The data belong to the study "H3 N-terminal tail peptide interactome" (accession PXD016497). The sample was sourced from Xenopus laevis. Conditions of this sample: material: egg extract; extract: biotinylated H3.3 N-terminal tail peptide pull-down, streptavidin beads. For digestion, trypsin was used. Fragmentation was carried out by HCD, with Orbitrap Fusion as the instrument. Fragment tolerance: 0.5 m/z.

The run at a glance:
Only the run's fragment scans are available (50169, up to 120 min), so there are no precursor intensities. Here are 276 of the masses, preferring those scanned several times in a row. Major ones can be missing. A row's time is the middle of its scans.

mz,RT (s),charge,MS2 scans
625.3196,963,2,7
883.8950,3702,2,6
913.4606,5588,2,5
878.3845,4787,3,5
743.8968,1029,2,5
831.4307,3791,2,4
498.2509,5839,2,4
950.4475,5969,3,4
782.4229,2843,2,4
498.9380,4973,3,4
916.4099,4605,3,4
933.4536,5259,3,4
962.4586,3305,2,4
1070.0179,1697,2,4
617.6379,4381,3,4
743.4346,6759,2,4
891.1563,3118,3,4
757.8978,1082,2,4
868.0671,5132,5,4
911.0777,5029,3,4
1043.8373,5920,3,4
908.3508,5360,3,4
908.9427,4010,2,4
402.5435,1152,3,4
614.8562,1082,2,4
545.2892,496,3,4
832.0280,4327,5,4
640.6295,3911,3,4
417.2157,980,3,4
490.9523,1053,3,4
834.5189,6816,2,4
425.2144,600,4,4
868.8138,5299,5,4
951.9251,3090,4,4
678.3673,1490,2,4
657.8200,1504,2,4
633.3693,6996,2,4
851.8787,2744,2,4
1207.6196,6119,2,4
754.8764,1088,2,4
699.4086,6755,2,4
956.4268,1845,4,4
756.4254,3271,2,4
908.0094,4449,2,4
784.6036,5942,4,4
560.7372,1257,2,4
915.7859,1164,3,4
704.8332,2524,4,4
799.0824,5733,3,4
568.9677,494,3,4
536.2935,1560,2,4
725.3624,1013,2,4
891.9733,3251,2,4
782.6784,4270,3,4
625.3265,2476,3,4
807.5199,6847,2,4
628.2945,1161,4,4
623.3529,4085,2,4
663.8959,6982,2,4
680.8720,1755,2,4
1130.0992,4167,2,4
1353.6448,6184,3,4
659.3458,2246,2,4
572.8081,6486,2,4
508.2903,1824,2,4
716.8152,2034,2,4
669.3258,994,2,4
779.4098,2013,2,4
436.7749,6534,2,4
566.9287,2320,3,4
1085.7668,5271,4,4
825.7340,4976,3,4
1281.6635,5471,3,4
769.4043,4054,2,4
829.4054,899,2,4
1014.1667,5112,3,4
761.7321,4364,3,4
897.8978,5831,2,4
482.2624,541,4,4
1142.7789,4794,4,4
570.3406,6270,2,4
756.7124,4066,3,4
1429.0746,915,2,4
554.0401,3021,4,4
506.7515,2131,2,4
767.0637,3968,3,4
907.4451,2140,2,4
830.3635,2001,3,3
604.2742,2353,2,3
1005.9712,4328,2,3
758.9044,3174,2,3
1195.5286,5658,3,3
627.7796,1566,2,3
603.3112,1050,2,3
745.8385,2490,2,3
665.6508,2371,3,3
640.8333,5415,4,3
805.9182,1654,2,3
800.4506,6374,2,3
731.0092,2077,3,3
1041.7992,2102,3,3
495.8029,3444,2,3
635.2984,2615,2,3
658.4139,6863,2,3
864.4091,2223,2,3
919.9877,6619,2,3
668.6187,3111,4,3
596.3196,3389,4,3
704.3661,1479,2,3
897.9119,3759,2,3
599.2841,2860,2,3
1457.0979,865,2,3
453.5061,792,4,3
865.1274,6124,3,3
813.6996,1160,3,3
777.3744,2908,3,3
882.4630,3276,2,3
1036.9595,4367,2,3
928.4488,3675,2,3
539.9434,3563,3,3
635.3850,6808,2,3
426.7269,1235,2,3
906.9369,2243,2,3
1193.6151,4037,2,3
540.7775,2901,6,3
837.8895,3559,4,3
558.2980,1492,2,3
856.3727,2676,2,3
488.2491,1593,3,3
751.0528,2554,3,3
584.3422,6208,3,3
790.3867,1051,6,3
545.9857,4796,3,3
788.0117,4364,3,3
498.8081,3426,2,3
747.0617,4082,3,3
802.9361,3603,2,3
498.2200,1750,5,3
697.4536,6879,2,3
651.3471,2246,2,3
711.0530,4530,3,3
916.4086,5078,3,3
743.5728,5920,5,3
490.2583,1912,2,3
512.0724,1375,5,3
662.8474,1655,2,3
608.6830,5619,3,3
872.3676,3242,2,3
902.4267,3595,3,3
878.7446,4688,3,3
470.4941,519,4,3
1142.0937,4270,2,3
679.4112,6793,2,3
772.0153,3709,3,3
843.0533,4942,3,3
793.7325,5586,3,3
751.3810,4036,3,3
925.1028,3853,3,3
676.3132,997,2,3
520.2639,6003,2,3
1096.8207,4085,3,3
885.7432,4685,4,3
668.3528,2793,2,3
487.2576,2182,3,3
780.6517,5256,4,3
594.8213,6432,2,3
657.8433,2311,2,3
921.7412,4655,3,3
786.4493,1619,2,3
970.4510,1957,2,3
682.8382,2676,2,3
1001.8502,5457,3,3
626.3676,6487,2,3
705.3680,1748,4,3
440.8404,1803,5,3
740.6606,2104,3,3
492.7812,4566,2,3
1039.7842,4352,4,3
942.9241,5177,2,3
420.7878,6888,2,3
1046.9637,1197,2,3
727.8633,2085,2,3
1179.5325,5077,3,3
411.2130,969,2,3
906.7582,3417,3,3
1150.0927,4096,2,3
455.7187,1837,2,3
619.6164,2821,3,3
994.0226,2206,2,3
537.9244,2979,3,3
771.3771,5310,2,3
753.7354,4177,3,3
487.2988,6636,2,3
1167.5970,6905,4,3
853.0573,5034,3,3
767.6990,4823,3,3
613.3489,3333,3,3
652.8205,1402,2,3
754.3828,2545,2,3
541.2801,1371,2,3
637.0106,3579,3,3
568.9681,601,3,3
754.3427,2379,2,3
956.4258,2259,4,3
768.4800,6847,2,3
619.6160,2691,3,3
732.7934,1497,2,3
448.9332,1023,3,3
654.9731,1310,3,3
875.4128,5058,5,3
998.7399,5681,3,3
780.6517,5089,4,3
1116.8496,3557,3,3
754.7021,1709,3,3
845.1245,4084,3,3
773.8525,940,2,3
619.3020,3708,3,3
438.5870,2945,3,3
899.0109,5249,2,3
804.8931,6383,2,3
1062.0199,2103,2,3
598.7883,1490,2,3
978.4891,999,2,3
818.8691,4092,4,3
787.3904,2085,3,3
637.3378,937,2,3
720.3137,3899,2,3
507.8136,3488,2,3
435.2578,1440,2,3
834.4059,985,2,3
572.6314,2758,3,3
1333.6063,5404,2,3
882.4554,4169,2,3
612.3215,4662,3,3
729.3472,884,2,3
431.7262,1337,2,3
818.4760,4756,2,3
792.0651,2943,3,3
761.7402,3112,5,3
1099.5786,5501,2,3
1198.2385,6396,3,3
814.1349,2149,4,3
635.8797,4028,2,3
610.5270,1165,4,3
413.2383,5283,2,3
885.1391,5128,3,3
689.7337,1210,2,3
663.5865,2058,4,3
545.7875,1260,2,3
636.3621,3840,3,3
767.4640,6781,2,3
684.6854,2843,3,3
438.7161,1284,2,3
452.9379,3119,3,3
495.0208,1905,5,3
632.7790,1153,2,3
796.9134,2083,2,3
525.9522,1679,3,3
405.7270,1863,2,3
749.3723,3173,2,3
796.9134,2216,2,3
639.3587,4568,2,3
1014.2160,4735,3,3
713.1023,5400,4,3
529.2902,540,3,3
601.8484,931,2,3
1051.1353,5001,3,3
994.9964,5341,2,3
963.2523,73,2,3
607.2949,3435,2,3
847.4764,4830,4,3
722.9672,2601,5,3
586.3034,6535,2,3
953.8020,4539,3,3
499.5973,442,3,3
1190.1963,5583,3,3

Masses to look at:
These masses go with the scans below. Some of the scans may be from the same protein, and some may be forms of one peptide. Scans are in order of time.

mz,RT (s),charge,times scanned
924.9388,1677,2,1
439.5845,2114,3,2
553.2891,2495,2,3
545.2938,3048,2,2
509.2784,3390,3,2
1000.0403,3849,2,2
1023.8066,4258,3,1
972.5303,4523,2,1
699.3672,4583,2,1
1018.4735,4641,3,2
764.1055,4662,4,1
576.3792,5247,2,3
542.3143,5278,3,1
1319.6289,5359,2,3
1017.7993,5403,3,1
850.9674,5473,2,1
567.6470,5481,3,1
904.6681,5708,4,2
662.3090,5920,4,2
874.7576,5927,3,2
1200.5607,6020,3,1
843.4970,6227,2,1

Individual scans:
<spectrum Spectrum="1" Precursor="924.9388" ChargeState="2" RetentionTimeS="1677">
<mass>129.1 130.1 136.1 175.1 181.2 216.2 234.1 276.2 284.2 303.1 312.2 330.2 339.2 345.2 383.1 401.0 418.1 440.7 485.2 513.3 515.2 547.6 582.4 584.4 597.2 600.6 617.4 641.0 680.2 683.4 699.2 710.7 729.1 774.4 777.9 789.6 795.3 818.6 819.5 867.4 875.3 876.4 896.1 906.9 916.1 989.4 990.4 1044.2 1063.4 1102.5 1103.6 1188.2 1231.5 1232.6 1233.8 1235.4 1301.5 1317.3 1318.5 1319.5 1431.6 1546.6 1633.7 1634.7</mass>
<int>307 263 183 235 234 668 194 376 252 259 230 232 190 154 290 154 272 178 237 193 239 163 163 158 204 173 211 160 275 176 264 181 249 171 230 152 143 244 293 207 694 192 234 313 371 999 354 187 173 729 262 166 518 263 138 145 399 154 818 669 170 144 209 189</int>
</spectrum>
ID: SQSDLSELNGNNQSVTR - 99%
Source protein: Signal transducer and activator of transcription 3.1 (stat3.1, Q9PVX8) (or a close relative)
What each peak is:
y1 175.1
y2 276.2
y7 818.6
y8 875.3
y9 989.4
y10 1102.5
y11 1231.5
y12 1318.5
y13 1431.6
y14 1546.6
y15 1633.7
b2 216.2
b3 303.1
b4 418.1
b4-NH3 401.0
b5-H2O 513.3
b7-H2O 729.1
precursor-H2O 2+ 916.1
y8 13C 876.4
y9 13C 990.4
y10 13C 1103.6
y11 13C 1232.6
y12 13C 1319.5
y15 13C 1634.7

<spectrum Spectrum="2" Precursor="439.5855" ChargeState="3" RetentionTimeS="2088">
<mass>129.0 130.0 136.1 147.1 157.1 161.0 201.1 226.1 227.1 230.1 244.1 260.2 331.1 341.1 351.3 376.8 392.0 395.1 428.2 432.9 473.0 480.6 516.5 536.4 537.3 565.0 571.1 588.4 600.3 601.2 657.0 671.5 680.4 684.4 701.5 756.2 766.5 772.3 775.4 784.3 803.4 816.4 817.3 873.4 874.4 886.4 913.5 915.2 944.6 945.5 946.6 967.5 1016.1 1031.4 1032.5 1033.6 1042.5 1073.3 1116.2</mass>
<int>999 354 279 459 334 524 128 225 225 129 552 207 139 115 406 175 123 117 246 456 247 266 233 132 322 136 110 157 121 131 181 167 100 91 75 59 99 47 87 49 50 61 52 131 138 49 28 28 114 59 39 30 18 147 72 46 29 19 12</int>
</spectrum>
ID: TSPSAGDIKSILK - 99%
Source protein: Large ribosomal subunit protein P2 (rplp2l.S, A4FVF5)
What each peak is:
y1 147.1
y2 260.2
y5 588.4
y6 701.5
y6 2+ 351.3
y7 816.4
y8 873.4
y10 1031.4
y10 2+ 516.5
y11 2+ 565.0
y1-H2O 129.0
a2 161.0
y9 2+ or b10 2+ 473.0
y9 or b10 944.6
y10 13C 1032.5

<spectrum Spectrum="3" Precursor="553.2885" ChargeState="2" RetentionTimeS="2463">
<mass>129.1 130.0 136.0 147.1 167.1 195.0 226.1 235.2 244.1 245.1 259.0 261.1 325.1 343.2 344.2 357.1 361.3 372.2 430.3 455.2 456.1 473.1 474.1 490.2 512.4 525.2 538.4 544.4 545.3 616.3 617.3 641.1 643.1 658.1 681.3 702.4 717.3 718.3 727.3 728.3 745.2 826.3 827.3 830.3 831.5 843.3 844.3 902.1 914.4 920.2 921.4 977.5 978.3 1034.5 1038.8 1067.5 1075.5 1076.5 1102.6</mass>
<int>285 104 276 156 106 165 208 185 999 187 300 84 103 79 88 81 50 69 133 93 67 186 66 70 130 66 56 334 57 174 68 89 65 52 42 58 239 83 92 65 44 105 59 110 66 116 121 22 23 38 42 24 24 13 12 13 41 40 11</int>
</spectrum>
ID: QM(+15.99)ITWSVPK - 99%
Source protein: Egg envelope component ZPAX (LOC398158, B7ZQD3)
What each peak is:
y1 147.1
y2 244.1
y3 343.2
y4 430.3
y5 616.3
y6 717.3
y7 830.3
y8 977.5
b4 490.2
y1-H2O 129.1
y2-H2O 226.1
y3-H2O 325.1
b2-NH3 259.0
b3-NH3 372.2
b4-NH3 473.1
b6-H2O 745.2
b7-H2O 844.3
a3 361.3
precursor-H2O 2+ 544.4
b4-NH3 13C 474.1
y5 13C 617.3
y6 13C 718.3
y7 13C 831.5

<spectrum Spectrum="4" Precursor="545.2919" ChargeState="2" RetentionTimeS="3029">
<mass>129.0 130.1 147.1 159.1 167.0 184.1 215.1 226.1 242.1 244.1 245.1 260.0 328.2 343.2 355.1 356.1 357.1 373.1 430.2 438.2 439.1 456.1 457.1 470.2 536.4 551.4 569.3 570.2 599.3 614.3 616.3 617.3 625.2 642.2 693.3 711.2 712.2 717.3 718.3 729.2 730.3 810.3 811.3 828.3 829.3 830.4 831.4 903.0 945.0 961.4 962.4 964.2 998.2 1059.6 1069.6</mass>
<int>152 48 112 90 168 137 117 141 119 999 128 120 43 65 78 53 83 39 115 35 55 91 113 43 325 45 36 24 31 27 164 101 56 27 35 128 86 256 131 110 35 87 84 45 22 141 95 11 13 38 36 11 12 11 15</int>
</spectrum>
Against scan 3, the neutral mass is about 15.99 Da lighter. Shared peaks include that scan's y1, y2, y3, y4, y5, y6 and y7. Shifted by that mass: that scan's y8 to 961.4.
ID: QMITWSVPK - 99%
Source protein: Egg envelope component ZPAX (LOC398158, B7ZQD3)
What each peak is:
y1 147.1
y2 244.1
y3 343.2
y4 430.2
y5 616.3
y6 717.3
y7 830.4
y8 961.4
b2 260.0
b3 373.1
y1-H2O 129.0
y2-H2O 226.1
y5-NH3 599.3
b2-H2O 242.1
b3-H2O 355.1
b4-H2O 456.1
b4-NH3 457.1
b5-H2O 642.2
b6-H2O 729.2
b7-H2O 828.3
precursor-H2O 2+ 536.4
immonium W 159.1
y6 13C 718.3
y7 13C 831.4

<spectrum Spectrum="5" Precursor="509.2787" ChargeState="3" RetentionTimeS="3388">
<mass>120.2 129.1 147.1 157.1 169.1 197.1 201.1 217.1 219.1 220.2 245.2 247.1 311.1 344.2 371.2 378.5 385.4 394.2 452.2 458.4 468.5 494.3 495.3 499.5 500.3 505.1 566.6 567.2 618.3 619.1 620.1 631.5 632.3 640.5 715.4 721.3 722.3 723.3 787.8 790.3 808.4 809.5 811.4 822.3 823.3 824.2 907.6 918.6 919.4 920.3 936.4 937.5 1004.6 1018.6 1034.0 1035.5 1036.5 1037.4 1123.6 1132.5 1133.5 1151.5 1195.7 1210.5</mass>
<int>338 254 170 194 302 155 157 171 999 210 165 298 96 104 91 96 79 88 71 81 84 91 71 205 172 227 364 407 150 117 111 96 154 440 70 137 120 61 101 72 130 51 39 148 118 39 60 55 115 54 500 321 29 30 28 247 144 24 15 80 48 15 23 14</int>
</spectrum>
ID: FVFPVNTCLTTRK - 99%
Source protein: Egg envelope component ZPAX (LOC398158, B7ZQD3)
What each peak is:
y1 147.1
y4 505.1
y5 618.3
y6 721.3
y7 822.3
y8 936.4
y8 2+ 468.5
y9 1035.5
y10 1132.5
y10 2+ 567.2
y11 2+ 640.5
b2 247.1
y8-NH3 919.4
y11-H2O 2+ 631.5
a2 219.1
b3 or b7-H2O 2+ 394.2
y8-NH3 13C 920.3
y8 13C 937.5
y9 13C 1036.5
y10 13C 1133.5

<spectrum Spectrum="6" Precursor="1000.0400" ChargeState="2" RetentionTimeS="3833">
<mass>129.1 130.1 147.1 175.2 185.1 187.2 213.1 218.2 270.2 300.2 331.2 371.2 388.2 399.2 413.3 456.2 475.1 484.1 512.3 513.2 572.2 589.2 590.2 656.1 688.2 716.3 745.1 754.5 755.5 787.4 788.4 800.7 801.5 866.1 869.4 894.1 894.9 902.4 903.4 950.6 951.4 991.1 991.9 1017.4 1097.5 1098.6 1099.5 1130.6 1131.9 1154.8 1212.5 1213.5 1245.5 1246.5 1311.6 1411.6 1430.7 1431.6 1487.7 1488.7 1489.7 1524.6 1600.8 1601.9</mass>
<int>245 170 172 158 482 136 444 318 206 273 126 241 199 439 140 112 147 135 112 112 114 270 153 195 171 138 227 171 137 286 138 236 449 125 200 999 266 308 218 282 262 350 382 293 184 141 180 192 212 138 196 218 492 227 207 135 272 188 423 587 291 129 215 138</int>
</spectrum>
ID: VIGELGGKDLDDVVNSGLAK - 99%
Source protein: Large ribosomal subunit protein P2 (rplp2l.S, A4FVF5)
What each peak is:
y1 147.1
y2 218.2
y3 331.2
y4 388.2
y5 475.1
y6 589.2
y7 688.2
y8 787.4
y9 902.4
y10 1017.4
y11 1130.6
y12 1245.5
y14 1430.7
y15 1487.7
y16 1600.8
y18 2+ 894.1
y19 2+ 950.6
b2 213.1
b3 270.2
b4 399.2
b5 512.3
b8 754.5
b9 869.4
b11 1097.5
b12 1212.5
b13 1311.6
b15 1524.6
y1-H2O 129.1
y6-NH3 572.2
a2 185.1
a4 or y4-NH3 371.2
precursor-H2O 2+ 991.1
precursor-NH3 2+ 991.9
y8 13C 788.4
y9 13C 903.4
b11 13C 1098.6
y12 13C 1246.5
y14 13C 1431.6
y16 13C 1601.9

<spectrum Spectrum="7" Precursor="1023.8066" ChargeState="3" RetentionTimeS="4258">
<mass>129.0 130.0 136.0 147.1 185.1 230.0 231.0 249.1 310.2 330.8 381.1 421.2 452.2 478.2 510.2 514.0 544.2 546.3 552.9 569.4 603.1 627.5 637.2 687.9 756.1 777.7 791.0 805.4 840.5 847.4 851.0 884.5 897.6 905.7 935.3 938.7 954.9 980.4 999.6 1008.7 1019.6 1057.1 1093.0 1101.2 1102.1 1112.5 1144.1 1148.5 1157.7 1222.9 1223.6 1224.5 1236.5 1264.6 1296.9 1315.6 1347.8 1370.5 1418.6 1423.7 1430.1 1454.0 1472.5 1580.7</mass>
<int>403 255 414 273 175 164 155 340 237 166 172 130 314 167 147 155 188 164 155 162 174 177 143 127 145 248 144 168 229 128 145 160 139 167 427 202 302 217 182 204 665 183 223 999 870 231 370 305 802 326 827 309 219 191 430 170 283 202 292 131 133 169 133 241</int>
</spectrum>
ID: FTQTM(+15.99)MIYENDVYYYRPGLTDAAYK - 65% / FTQTMM(+15.99)IYENDVYYYRPGLTDAAYK - 35%
Source protein: Egg envelope component ZPAX (LOC398158, B7ZQD3)
What each peak is, assuming the first:
y1 147.1
y2 310.2
y3 381.1
y4 452.2
y10 2+ 546.3
y13 1580.7
y13 2+ 791.0
y14 2+ 840.5
y16 2+ 954.9
y16 3+ 637.2
y17 2+ 1019.6
y18 2+ 1101.2
y19 2+ 1157.7
y20 2+ 1222.9
y21 2+ 1296.9
b2 249.1
b4 478.2
y1-H2O 129.0
y19-H2O 2+ 1148.5
immonium Y 136.0

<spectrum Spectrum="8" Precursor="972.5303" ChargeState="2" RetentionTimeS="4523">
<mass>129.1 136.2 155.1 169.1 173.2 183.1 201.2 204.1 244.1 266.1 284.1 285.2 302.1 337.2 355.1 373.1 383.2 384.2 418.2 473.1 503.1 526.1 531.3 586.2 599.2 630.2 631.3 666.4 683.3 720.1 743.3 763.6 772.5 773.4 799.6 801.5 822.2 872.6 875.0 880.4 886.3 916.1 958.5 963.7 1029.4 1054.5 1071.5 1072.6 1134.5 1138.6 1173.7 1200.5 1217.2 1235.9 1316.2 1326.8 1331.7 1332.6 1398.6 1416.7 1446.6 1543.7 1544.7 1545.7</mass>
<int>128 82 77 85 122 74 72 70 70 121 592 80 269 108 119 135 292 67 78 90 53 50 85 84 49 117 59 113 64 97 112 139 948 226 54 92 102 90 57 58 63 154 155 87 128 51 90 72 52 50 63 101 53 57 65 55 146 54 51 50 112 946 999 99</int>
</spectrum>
ID: LSTVPDMELSQLVLRDK - 99%
Source protein: Egg envelope component ZPAX (LOC398158, B7ZQD3)
What each peak is:
y3 418.2
y4 531.3
y5 630.2
y6 743.3
y8 958.5
y9 1071.5
y10 1200.5
y11 1331.7
y11 2+ 666.4
y12 1446.6
y13 1543.7
y13 2+ 772.5
y15 2+ 872.6
y16 2+ 916.1
b2 201.2
b3 302.1
y2-H2O 244.1
y9-NH3 1054.5
b2-H2O 183.1
b3-H2O 284.1
b4-H2O 383.2
a2 173.2
a4 373.1
precursor-H2O 2+ 963.7
b4-H2O 13C 384.2
y5 13C 631.3
y9 13C 1072.6
y11 13C 1332.6
y13 13C 1544.7

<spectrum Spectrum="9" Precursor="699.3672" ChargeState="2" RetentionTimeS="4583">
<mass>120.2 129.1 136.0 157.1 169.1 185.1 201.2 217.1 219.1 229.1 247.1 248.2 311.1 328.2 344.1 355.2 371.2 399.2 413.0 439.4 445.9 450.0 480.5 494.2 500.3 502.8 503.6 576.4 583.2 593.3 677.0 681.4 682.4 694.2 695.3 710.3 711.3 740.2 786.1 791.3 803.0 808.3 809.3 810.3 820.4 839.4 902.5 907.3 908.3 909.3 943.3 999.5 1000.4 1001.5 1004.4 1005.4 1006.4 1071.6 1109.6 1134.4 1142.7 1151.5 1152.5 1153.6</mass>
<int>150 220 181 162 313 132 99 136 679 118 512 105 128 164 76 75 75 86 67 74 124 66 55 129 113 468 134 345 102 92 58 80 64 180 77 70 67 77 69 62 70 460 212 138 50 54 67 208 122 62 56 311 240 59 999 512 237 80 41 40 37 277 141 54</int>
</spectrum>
Compared with scan 5, this peptide measures about 128.09 Da lighter. The peaks in common include that scan's b2. Shifted by that mass: that scan's y6 to 593.3 (y5 here), y7 to 694.2 (y6 here), y8 to 808.3 (y7 here), y9 to 907.3 (y8 here), y10 to 1004.4 (y9 here).
ID: FVFPVNTCLTTR - 99%
Source protein: Egg envelope component ZPAX (LOC398158, B7ZQD3)
What each peak is:
y5 593.3
y6 694.2
y7 808.3
y8 907.3
y9 1004.4
y9 2+ 502.8
y10 1151.5
y10 2+ 576.4
b2 247.1
y1-H2O 157.1
y7-NH3 791.3
y10-NH3 1134.4
b2-H2O 229.1
a2 219.1
y6 13C 695.3
y7 13C 809.3
y9 13C 1005.4
y10 13C 1152.5

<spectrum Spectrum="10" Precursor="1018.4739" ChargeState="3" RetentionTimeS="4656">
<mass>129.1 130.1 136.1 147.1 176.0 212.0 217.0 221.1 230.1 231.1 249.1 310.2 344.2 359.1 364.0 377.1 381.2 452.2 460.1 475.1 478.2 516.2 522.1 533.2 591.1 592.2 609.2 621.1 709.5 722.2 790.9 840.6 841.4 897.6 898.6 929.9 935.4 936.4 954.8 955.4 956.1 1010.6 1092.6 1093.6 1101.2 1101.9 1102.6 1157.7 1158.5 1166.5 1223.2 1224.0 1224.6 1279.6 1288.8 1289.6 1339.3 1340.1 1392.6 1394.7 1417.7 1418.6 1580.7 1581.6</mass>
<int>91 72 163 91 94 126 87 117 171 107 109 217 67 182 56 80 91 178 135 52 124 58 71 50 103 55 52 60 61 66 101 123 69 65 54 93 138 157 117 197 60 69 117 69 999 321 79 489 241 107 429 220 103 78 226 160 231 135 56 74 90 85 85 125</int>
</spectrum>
ID: FTQTMMIYENDVYYYRPGLTDAAYK - 99%
Source protein: Egg envelope component ZPAX (LOC398158, B7ZQD3)
What each peak is:
y1 147.1
y2 310.2
y3 381.2
y4 452.2
y9 935.4
y12 1417.7
y12 2+ 709.5
y13 1580.7
y13 2+ 790.9
y14 2+ 840.6
y16 2+ 955.4
y18 2+ 1101.2
y19 2+ 1157.7
y20 2+ 1223.2
y21 2+ 1288.8
y22 2+ 1339.3
b2 249.1
b3 377.1
b4 478.2
b5 609.2
y1-H2O 129.1
y3-NH3 364.0
y17-H2O 2+ 1010.6
y21-H2O 2+ 1279.6
b3-H2O 359.1
b4-H2O 460.1
b5-H2O 591.1
b6-H2O 722.2
a2 221.1
immonium Y 136.1
y12 13C 1418.6

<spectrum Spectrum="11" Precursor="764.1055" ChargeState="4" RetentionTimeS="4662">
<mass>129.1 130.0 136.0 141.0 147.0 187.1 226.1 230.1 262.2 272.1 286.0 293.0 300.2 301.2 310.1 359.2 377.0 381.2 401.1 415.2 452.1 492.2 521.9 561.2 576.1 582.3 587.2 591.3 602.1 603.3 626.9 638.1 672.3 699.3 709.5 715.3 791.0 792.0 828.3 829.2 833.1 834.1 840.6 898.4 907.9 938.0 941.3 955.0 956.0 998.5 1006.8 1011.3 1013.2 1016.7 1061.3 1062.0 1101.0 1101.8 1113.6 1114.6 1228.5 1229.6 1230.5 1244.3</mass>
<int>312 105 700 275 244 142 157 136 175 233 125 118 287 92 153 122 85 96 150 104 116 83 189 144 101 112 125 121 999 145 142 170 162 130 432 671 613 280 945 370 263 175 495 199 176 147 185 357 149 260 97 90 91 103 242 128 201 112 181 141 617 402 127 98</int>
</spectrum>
The same neutral mass as scan 10, at another charge and at about the same time. Shared peaks include scan 10's y2, y3, y4, y12 2+, y13 2+, y14 2+, y16 2+ and y18 2+.
ID: FTQTMMIYENDVYYYRPGLTDAAYK - 99%
Source protein: Egg envelope component ZPAX (LOC398158, B7ZQD3)
What each peak is:
y1 147.0
y2 310.1
y3 381.2
y4 452.1
y12 2+ 709.5
y13 2+ 791.0
y14 2+ 840.6
y15 2+ 898.4
y16 2+ 955.0
y18 2+ 1101.0
b3 377.0
b20 2+ 1244.3
y1-H2O 129.1
b3-H2O 359.2
b5-H2O 591.3
b8-H2O 998.5
immonium Y 136.0

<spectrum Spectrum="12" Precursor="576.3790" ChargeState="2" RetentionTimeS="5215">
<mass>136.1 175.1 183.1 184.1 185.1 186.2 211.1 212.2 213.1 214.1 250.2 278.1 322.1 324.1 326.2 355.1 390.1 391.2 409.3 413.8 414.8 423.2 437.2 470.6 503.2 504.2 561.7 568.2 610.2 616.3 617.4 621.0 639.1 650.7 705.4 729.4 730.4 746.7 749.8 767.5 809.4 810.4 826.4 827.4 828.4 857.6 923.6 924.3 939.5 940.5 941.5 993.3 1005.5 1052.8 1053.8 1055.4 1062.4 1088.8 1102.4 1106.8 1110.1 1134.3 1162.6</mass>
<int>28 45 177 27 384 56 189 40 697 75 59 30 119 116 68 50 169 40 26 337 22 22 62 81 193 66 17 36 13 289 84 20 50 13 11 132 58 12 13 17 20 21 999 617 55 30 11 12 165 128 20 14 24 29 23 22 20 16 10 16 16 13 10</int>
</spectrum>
ID: VLLPLLIGASR - 99%
Source protein: Egg envelope component ZPAX (LOC398158, B7ZQD3)
What each peak is:
y1 175.1
y4 390.1
y5 503.2
y6 616.3
y7 729.4
y8 826.4
y8 2+ 413.8
y9 939.5
y9 2+ 470.6
b2 213.1
b3 326.2
b4 423.2
y8-NH3 809.4
a2 185.1
y4 13C 391.2
y5 13C 504.2
y6 13C 617.4
y7 13C 730.4
y8 13C 827.4

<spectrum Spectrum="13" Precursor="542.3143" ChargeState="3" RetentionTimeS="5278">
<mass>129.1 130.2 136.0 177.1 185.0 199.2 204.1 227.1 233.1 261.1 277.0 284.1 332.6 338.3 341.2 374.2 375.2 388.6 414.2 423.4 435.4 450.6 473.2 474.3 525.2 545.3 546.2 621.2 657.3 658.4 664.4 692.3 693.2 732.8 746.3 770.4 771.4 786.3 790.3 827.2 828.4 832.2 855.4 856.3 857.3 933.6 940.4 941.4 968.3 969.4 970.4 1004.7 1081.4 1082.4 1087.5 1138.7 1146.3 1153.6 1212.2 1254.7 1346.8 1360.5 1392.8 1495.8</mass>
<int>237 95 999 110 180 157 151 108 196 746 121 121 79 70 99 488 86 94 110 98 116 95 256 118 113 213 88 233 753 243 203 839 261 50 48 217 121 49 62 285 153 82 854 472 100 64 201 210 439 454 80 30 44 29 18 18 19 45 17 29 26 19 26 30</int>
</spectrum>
ID: MRYVAAYLLAVLGGK - 99%
Source protein: a variant or close relative of Large ribosomal subunit protein P2 (rplp2l.S, A4FVF5)
What each peak is:
y2 204.1
y3 261.1
y4 374.2
y5 473.2
y7 657.3
y8 770.4
y9 933.6
y10 1004.7
b5 621.2
b6 692.3
b7 855.4
b8 968.3
y1-H2O 129.1
b12-H2O 1346.8
immonium Y 136.0
y4 13C 375.2
y7 13C 658.4
b6 13C 693.2
y8 13C 771.4
b7 13C 856.3

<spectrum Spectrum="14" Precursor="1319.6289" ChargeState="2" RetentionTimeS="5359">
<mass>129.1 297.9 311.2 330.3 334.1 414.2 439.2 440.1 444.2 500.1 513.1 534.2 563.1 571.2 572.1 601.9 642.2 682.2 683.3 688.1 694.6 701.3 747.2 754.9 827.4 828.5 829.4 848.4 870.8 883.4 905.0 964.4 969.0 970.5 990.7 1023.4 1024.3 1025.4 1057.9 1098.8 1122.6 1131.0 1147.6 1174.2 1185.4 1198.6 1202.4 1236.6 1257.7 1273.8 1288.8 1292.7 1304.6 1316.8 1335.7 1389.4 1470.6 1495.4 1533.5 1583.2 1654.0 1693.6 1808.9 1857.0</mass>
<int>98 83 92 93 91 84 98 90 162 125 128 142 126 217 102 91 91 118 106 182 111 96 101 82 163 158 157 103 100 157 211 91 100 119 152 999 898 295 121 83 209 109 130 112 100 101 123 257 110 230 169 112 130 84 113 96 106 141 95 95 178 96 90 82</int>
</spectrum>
ID: YGLM(+15.99)DNYLDTTVNVPVGAQGGYFK - 90%
Source protein: Egg envelope component ZPAX (LOC398158, B7ZQD3)
What each peak is:
y5 571.2
y8 827.4
y10 1023.4
y11 1122.6
y12 1236.6
y13 1335.7
y17 2+ 883.4
b3 334.1
b10 1202.4
y1-H2O 129.1
y3-H2O 439.2
b10-NH3 1185.4
a6 or y6-NH3 682.2
y5 13C 572.1

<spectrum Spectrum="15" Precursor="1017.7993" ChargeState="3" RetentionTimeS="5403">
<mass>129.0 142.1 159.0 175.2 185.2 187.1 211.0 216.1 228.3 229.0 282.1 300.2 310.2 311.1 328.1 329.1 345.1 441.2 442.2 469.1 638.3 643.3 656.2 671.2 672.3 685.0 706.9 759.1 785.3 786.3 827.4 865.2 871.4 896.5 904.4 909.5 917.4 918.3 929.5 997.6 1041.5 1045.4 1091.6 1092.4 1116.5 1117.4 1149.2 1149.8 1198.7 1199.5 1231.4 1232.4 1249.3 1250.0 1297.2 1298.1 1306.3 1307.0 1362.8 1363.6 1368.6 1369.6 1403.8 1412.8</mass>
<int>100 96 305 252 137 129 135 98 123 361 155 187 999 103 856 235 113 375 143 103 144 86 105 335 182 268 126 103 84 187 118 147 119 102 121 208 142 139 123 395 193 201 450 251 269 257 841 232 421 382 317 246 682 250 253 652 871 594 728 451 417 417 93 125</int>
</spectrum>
ID: (+42.01)-VSVINTVDTSHEDMIHDAQMDYYGIR - 99%
Source protein: Protein SEC13 homolog (XELAEV_18023937mg, A0A974D7I0)
What each peak is:
y1 175.2
y3 345.1
y5 671.2
y6 786.3
y7 917.4
y8 1045.4
y9 1116.5
y10 1231.4
y11 1368.6
y11 2+ 685.0
y16 2+ 997.6
y18 2+ 1091.6
y19 2+ 1149.2
y20 2+ 1198.7
y21 2+ 1249.3
y22 2+ 1306.3
y22 3+ 871.4
y23 2+ 1362.8
b1 142.1
b2 229.0
b3 328.1
b4 441.2
b6 656.2
b2-H2O 211.0
b3-H2O 310.2
b6-H2O 638.3
a3 300.2
b4 13C 442.2
y5 13C 672.3
y10 13C 1232.4
y11 13C 1369.6

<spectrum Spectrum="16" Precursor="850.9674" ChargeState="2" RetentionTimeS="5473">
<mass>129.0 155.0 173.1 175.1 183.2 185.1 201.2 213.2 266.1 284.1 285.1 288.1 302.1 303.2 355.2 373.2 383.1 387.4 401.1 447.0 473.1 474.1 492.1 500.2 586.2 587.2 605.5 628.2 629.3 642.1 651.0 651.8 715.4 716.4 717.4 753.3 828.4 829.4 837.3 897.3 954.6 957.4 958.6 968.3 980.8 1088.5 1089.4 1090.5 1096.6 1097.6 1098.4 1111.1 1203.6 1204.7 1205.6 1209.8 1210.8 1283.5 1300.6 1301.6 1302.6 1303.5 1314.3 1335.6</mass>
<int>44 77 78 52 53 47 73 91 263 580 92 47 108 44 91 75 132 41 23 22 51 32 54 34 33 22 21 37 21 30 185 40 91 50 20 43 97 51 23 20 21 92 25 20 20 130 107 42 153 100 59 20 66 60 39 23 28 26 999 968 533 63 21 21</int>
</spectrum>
Against scan 8, the neutral mass is about 243.13 Da lighter. The peaks in common include that scan's b2 and b3. Moved by the same mass: that scan's y3 to 175.1 (y1 here), y4 to 288.1 (y2 here), y6 to 500.2 (y4 here), y8 to 715.4 (y6 here), y9 to 828.4 (y7 here).
ID: LSTVPDMELSQLVLR - 99%
Source protein: Egg envelope component ZPAX (LOC398158, B7ZQD3)
What each peak is:
y1 175.1
y2 288.1
y4 500.2
y5 628.2
y6 715.4
y7 828.4
y8 957.4
y9 1088.5
y10 1203.6
y11 1300.6
y11 2+ 651.0
b2 201.2
b3 302.1
b4 401.1
y11-NH3 1283.5
b2-H2O 183.2
b3-H2O 284.1
b4-H2O 383.1
a2 173.1
a4 373.2
y7 13C 829.4
y8 13C 958.6
y9 13C 1089.4
y10 13C 1204.7
y11 13C 1301.6

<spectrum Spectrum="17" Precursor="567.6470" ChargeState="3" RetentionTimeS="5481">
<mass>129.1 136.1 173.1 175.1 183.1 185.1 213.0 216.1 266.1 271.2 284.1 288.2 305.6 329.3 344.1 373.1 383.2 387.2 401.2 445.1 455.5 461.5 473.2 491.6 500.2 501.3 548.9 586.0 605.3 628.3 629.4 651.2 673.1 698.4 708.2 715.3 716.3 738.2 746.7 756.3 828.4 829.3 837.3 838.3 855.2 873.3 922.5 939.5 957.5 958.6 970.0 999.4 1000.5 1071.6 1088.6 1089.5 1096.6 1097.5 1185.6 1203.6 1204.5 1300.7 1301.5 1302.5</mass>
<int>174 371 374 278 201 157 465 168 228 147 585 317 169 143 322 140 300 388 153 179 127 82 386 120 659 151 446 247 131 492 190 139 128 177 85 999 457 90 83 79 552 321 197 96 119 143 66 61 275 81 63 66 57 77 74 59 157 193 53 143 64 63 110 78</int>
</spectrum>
Same neutral mass as scan 16, at another charge and at about the same time. Recurring here: scan 16's y5, y6, y7, y8, y9, y10, y11 and y11 2+.
ID: LSTVPDMELSQLVLR - 99%
Source protein: Egg envelope component ZPAX (LOC398158, B7ZQD3)
What each peak is:
y1 175.1
y2 288.2
y3 387.2
y4 500.2
y5 628.3
y6 715.3
y7 828.4
y8 957.5
y9 1088.6
y10 1203.6
y11 1300.7
y11 2+ 651.2
b4 401.2
b8 873.3
y2-NH3 271.2
y8-H2O 939.5
y9-NH3 1071.6
y10-H2O 1185.6
b2-H2O 183.1
b3-H2O 284.1
b4-H2O 383.2
a2 173.1
b7 2+ or a4 373.1
y6-NH3 or b13-H2O 2+ 698.4
y4 13C 501.3
y5 13C 629.4
y6 13C 716.3
y7 13C 829.3
y8 13C 958.6
y9 13C 1089.5
y10 13C 1204.5

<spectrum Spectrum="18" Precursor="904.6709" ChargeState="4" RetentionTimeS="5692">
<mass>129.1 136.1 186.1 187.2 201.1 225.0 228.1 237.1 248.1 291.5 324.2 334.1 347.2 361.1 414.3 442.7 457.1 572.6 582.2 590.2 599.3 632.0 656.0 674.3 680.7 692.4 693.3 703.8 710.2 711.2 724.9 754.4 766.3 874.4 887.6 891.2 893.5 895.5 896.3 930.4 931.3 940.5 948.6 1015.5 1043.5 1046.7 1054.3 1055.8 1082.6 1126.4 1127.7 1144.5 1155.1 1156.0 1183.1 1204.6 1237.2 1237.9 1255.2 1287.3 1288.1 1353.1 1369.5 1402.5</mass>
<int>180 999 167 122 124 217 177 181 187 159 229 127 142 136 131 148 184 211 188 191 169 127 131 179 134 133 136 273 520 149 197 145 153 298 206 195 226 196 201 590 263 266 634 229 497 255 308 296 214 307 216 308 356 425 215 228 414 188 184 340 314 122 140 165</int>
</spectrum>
ID: SHVSNGQYGITYSINVFLEHEWDDSM(+15.99)WGVTK - 99%
Source protein: Egg envelope component ZPAX (LOC398158, B7ZQD3)
What each peak is:
y2 248.1
y3 347.2
y5 590.2
y9 1054.3
y11 1369.5
y15 2+ 948.6
y17 3+ 703.8
y19 2+ 1155.1
y21 2+ 1287.3
y22 3+ 896.3
b2 225.0
b3 324.2
b6 582.2
b7 710.2
b9 930.4
b10 1043.5
b11 1144.5
b11 2+ 572.6
b19 2+ 1055.8
y1-H2O 129.1
b7-NH3 693.3
b11-H2O 1126.4
immonium Y 136.1
b7 13C 711.2
b9 13C 931.3

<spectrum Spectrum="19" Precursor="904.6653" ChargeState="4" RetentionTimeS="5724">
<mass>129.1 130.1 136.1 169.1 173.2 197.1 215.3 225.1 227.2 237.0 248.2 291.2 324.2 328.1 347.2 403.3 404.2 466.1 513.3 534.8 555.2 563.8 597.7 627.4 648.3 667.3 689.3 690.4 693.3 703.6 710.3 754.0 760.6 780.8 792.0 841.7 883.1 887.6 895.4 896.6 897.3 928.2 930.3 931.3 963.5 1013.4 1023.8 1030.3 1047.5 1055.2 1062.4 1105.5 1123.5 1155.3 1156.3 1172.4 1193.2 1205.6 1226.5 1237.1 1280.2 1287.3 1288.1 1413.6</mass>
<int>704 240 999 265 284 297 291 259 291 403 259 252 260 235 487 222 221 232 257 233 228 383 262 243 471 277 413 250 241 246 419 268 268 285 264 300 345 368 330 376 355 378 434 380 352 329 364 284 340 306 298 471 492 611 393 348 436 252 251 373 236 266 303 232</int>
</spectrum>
Same precursor as scan 18. Shared peaks include that scan's b2, b3, b7, b9, y2, y3, y19 2+ and y21 2+.
ID: SHVSNGQYGITYSINVFLEHEWDDSM(+15.99)WGVTK - 90%
Source protein: Egg envelope component ZPAX (LOC398158, B7ZQD3)
What each peak is:
y2 248.2
y3 347.2
y17 2+ 1055.2
y19 2+ 1155.3
y21 2+ 1287.3
b2 225.1
b3 324.2
b7 710.3
b9 930.3
b9 2+ 466.1
y1-H2O 129.1
b7-NH3 693.3
a2 197.1
immonium Y 136.1

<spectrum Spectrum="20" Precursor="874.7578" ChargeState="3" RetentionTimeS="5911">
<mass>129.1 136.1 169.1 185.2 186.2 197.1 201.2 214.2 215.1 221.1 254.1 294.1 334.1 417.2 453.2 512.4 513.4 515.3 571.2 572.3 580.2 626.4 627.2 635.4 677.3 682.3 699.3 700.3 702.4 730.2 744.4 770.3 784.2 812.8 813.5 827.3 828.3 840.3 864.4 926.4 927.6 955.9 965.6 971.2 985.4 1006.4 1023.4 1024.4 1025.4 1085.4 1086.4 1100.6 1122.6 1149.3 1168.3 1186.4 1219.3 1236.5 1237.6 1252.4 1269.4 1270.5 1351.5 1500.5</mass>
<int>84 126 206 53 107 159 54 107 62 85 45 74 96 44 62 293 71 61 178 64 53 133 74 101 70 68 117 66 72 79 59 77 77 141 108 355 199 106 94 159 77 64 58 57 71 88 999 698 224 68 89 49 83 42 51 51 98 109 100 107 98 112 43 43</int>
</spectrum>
Compared with scan 14, this peptide measures about 15.99 Da lighter. The peaks in common include that scan's b3, y5, y8, y10, y11 and y12. Moved by the same mass: scan 14's b10 to 1186.4.
ID: YGLMDNYLDTTVNVPVGAQGGYFK - 99%
Source protein: Egg envelope component ZPAX (LOC398158, B7ZQD3)
What each peak is:
y2 294.1
y5 571.2
y6 699.3
y7 770.3
y8 827.3
y9 926.4
y10 1023.4
y10 2+ 512.4
y11 1122.6
y12 1236.5
b2 221.1
b3 334.1
b5 580.2
b9 1085.4
b10 1186.4
b13 1500.5
y1-H2O 129.1
y6-NH3 682.3
y10-NH3 1006.4
b6-NH3 677.3
b11-H2O 1269.4
b11-NH3 1270.5
y5 13C 572.3
y6 13C 700.3
y8 13C 828.3
y9 13C 927.6
y10 13C 1024.4
y12 13C 1237.6

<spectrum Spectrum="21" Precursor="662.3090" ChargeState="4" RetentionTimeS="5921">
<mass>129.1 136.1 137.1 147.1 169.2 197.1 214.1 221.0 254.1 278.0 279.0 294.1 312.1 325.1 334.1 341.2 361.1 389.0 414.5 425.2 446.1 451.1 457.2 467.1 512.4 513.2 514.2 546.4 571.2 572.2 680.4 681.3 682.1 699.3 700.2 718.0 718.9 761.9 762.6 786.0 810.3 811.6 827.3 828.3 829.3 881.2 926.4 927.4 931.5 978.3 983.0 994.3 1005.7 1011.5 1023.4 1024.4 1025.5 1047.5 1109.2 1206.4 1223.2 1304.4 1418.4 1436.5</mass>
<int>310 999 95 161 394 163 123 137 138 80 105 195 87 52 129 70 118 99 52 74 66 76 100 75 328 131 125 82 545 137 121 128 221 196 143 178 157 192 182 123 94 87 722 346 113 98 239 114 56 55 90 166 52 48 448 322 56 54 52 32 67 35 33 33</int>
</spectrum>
Compared with scan 20, this peptide measures about 23.96 Da heavier. The peaks in common include that scan's b3, y2, y5, y6, y8, y9, y10 and y10 2+. Moved by the same mass: that scan's b9 to 1109.2.
ID: YGLMDNYLDTTVNVPVGAQGGYFK with an aluminium ion in place of three protons (+23.958 Da) (unlocalised) - 90%
Source protein: Egg envelope component ZPAX (LOC398158, B7ZQD3)
What each peak is:
y1 147.1
y2 294.1
y3 457.2
y4 514.2
y5 571.2
y6 699.3
y8 827.3
y9 926.4
y10 1023.4
y10 2+ 512.4
b2 221.0
b3 334.1
b6 718.0
b7 881.2
b8 994.3
b9 1109.2
b13 2+ 762.6
y1-H2O 129.1
y6-H2O 681.3
y6-NH3 682.1
y8-NH3 810.3
immonium Y 136.1
y5 13C 572.2
y8 13C 828.3
y9 13C 927.4
y10 13C 1024.4

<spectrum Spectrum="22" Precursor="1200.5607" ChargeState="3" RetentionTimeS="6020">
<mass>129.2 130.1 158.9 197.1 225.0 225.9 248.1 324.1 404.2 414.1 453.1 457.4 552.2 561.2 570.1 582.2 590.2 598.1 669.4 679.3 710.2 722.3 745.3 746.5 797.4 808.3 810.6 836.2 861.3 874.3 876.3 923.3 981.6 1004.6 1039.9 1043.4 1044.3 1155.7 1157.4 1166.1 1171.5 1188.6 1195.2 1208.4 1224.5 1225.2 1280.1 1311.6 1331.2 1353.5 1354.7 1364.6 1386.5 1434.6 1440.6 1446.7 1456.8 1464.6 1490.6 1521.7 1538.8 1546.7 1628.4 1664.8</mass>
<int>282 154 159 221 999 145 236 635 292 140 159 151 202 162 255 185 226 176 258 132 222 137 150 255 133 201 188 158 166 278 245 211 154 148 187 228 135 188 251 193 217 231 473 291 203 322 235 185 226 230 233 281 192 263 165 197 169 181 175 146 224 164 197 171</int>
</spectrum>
Compared with scan 19, the neutral mass is about 15.97 Da lighter. The peaks in common include scan 19's b2, b3, b7 and y2.
ID: SHVSNGQYGITYSINVFLEHEWDDSMWGVTK - 99%
Source protein: Egg envelope component ZPAX (LOC398158, B7ZQD3)
What each peak is:
y2 248.1
y4 404.2
y5 590.2
y7 808.3
y8 923.3
y10 1224.5
y11 1353.5
y12 1490.6
y23 2+ 1364.6
y30 3+ 1171.5
b2 225.0
b3 324.1
b6 582.2
b7 710.2
b10 1043.4
b16 2+ 861.3
b21 2+ 1188.6
b25 2+ 1440.6
a2 or b4-H2O 2+ 197.1
immonium W 158.9
b10 13C 1044.3
y11 13C 1354.7

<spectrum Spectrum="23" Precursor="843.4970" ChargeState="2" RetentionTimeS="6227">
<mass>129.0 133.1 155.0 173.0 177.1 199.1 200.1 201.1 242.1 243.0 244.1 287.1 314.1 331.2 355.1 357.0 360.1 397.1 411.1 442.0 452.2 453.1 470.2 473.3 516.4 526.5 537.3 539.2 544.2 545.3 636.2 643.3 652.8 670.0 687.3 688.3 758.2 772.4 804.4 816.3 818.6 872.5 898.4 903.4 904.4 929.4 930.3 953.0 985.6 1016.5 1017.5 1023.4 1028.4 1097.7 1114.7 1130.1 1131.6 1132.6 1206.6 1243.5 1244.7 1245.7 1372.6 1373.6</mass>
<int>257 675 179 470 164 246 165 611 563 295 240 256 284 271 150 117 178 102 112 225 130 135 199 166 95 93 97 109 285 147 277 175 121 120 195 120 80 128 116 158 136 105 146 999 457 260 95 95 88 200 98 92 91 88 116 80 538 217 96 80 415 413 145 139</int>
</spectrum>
ID: SLLQLDLPAVYLVNK - 99%
Source protein: Egg envelope component ZPAX (LOC398158, B7ZQD3)
What each peak is:
y3 360.1
y4 473.3
y5 636.2
y8 903.4
y8 2+ 452.2
y9 1016.5
y10 1131.6
y11 1244.7
y12 1372.6
b2 201.1
b3 314.1
b4 442.0
y1-H2O 129.0
b5-H2O 537.3
a2 173.0
y8 13C 904.4
y9 13C 1017.5
y10 13C 1132.6
y12 13C 1373.6

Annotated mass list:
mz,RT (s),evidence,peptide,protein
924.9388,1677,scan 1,SQSDLSELNGNNQSVTR,stat3.1 (or a close relative)
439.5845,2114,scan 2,TSPSAGDIKSILK,rplp2l.S
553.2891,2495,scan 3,QM(+15.99)ITWSVPK,Egg envelope component ZPAX (B7ZQD3)
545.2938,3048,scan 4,QMITWSVPK,Egg envelope component ZPAX (B7ZQD3)
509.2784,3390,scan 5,FVFPVNTCLTTRK,Egg envelope component ZPAX (B7ZQD3)
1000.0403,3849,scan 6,VIGELGGKDLDDVVNSGLAK,rplp2l.S
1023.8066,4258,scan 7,FTQTM(+15.99)MIYENDVYYYRPGLTDAAYK (site uncertain),Egg envelope component ZPAX (B7ZQD3)
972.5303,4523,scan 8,LSTVPDMELSQLVLRDK,Egg envelope component ZPAX (B7ZQD3)
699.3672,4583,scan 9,FVFPVNTCLTTR,Egg envelope component ZPAX (B7ZQD3)
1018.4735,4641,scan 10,FTQTMMIYENDVYYYRPGLTDAAYK,Egg envelope component ZPAX (B7ZQD3)
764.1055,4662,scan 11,FTQTMMIYENDVYYYRPGLTDAAYK,Egg envelope component ZPAX (B7ZQD3)
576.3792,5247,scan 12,VLLPLLIGASR,Egg envelope component ZPAX (B7ZQD3)
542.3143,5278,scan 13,MRYVAAYLLAVLGGK,a variant or close relative of rplp2l.S
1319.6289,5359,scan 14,YGLM(+15.99)DNYLDTTVNVPVGAQGGYFK,Egg envelope component ZPAX (B7ZQD3)
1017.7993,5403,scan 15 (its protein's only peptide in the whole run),(+42.01)-VSVINTVDTSHEDMIHDAQMDYYGIR,Protein SEC13 homolog (A0A974D7I0) (rests on one peptide)
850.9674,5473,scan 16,LSTVPDMELSQLVLR,Egg envelope component ZPAX (B7ZQD3)
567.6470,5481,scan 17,LSTVPDMELSQLVLR,Egg envelope component ZPAX (B7ZQD3)
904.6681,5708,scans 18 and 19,SHVSNGQYGITYSINVFLEHEWDDSM(+15.99)WGVTK,Egg envelope component ZPAX (B7ZQD3)
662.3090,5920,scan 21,YGLMDNYLDTTVNVPVGAQGGYFK + an aluminium ion in place of three protons (+23.958 Da) (site open),Egg envelope component ZPAX (B7ZQD3)
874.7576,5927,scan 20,YGLMDNYLDTTVNVPVGAQGGYFK,Egg envelope component ZPAX (B7ZQD3)
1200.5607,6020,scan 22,SHVSNGQYGITYSINVFLEHEWDDSMWGVTK,Egg envelope component ZPAX (B7ZQD3)
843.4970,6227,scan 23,SLLQLDLPAVYLVNK,Egg envelope component ZPAX (B7ZQD3)

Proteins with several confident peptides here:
- Scans 2, 6 and 13: 3 peptides of Large ribosomal subunit protein P2 (rplp2l.S, A4FVF5) or of its close relatives.
- Scans 3, 4, 5, 7, 8, 9, 10, 11, 12, 14, 16, 17, 18, 19, 20, 21, 22 and 23: 10 peptides of Egg envelope component ZPAX (LOC398158, B7ZQD3). These scans cover residues 37-51, 272-291, 316-370, 622-638 and 652-689 of its 905 residues.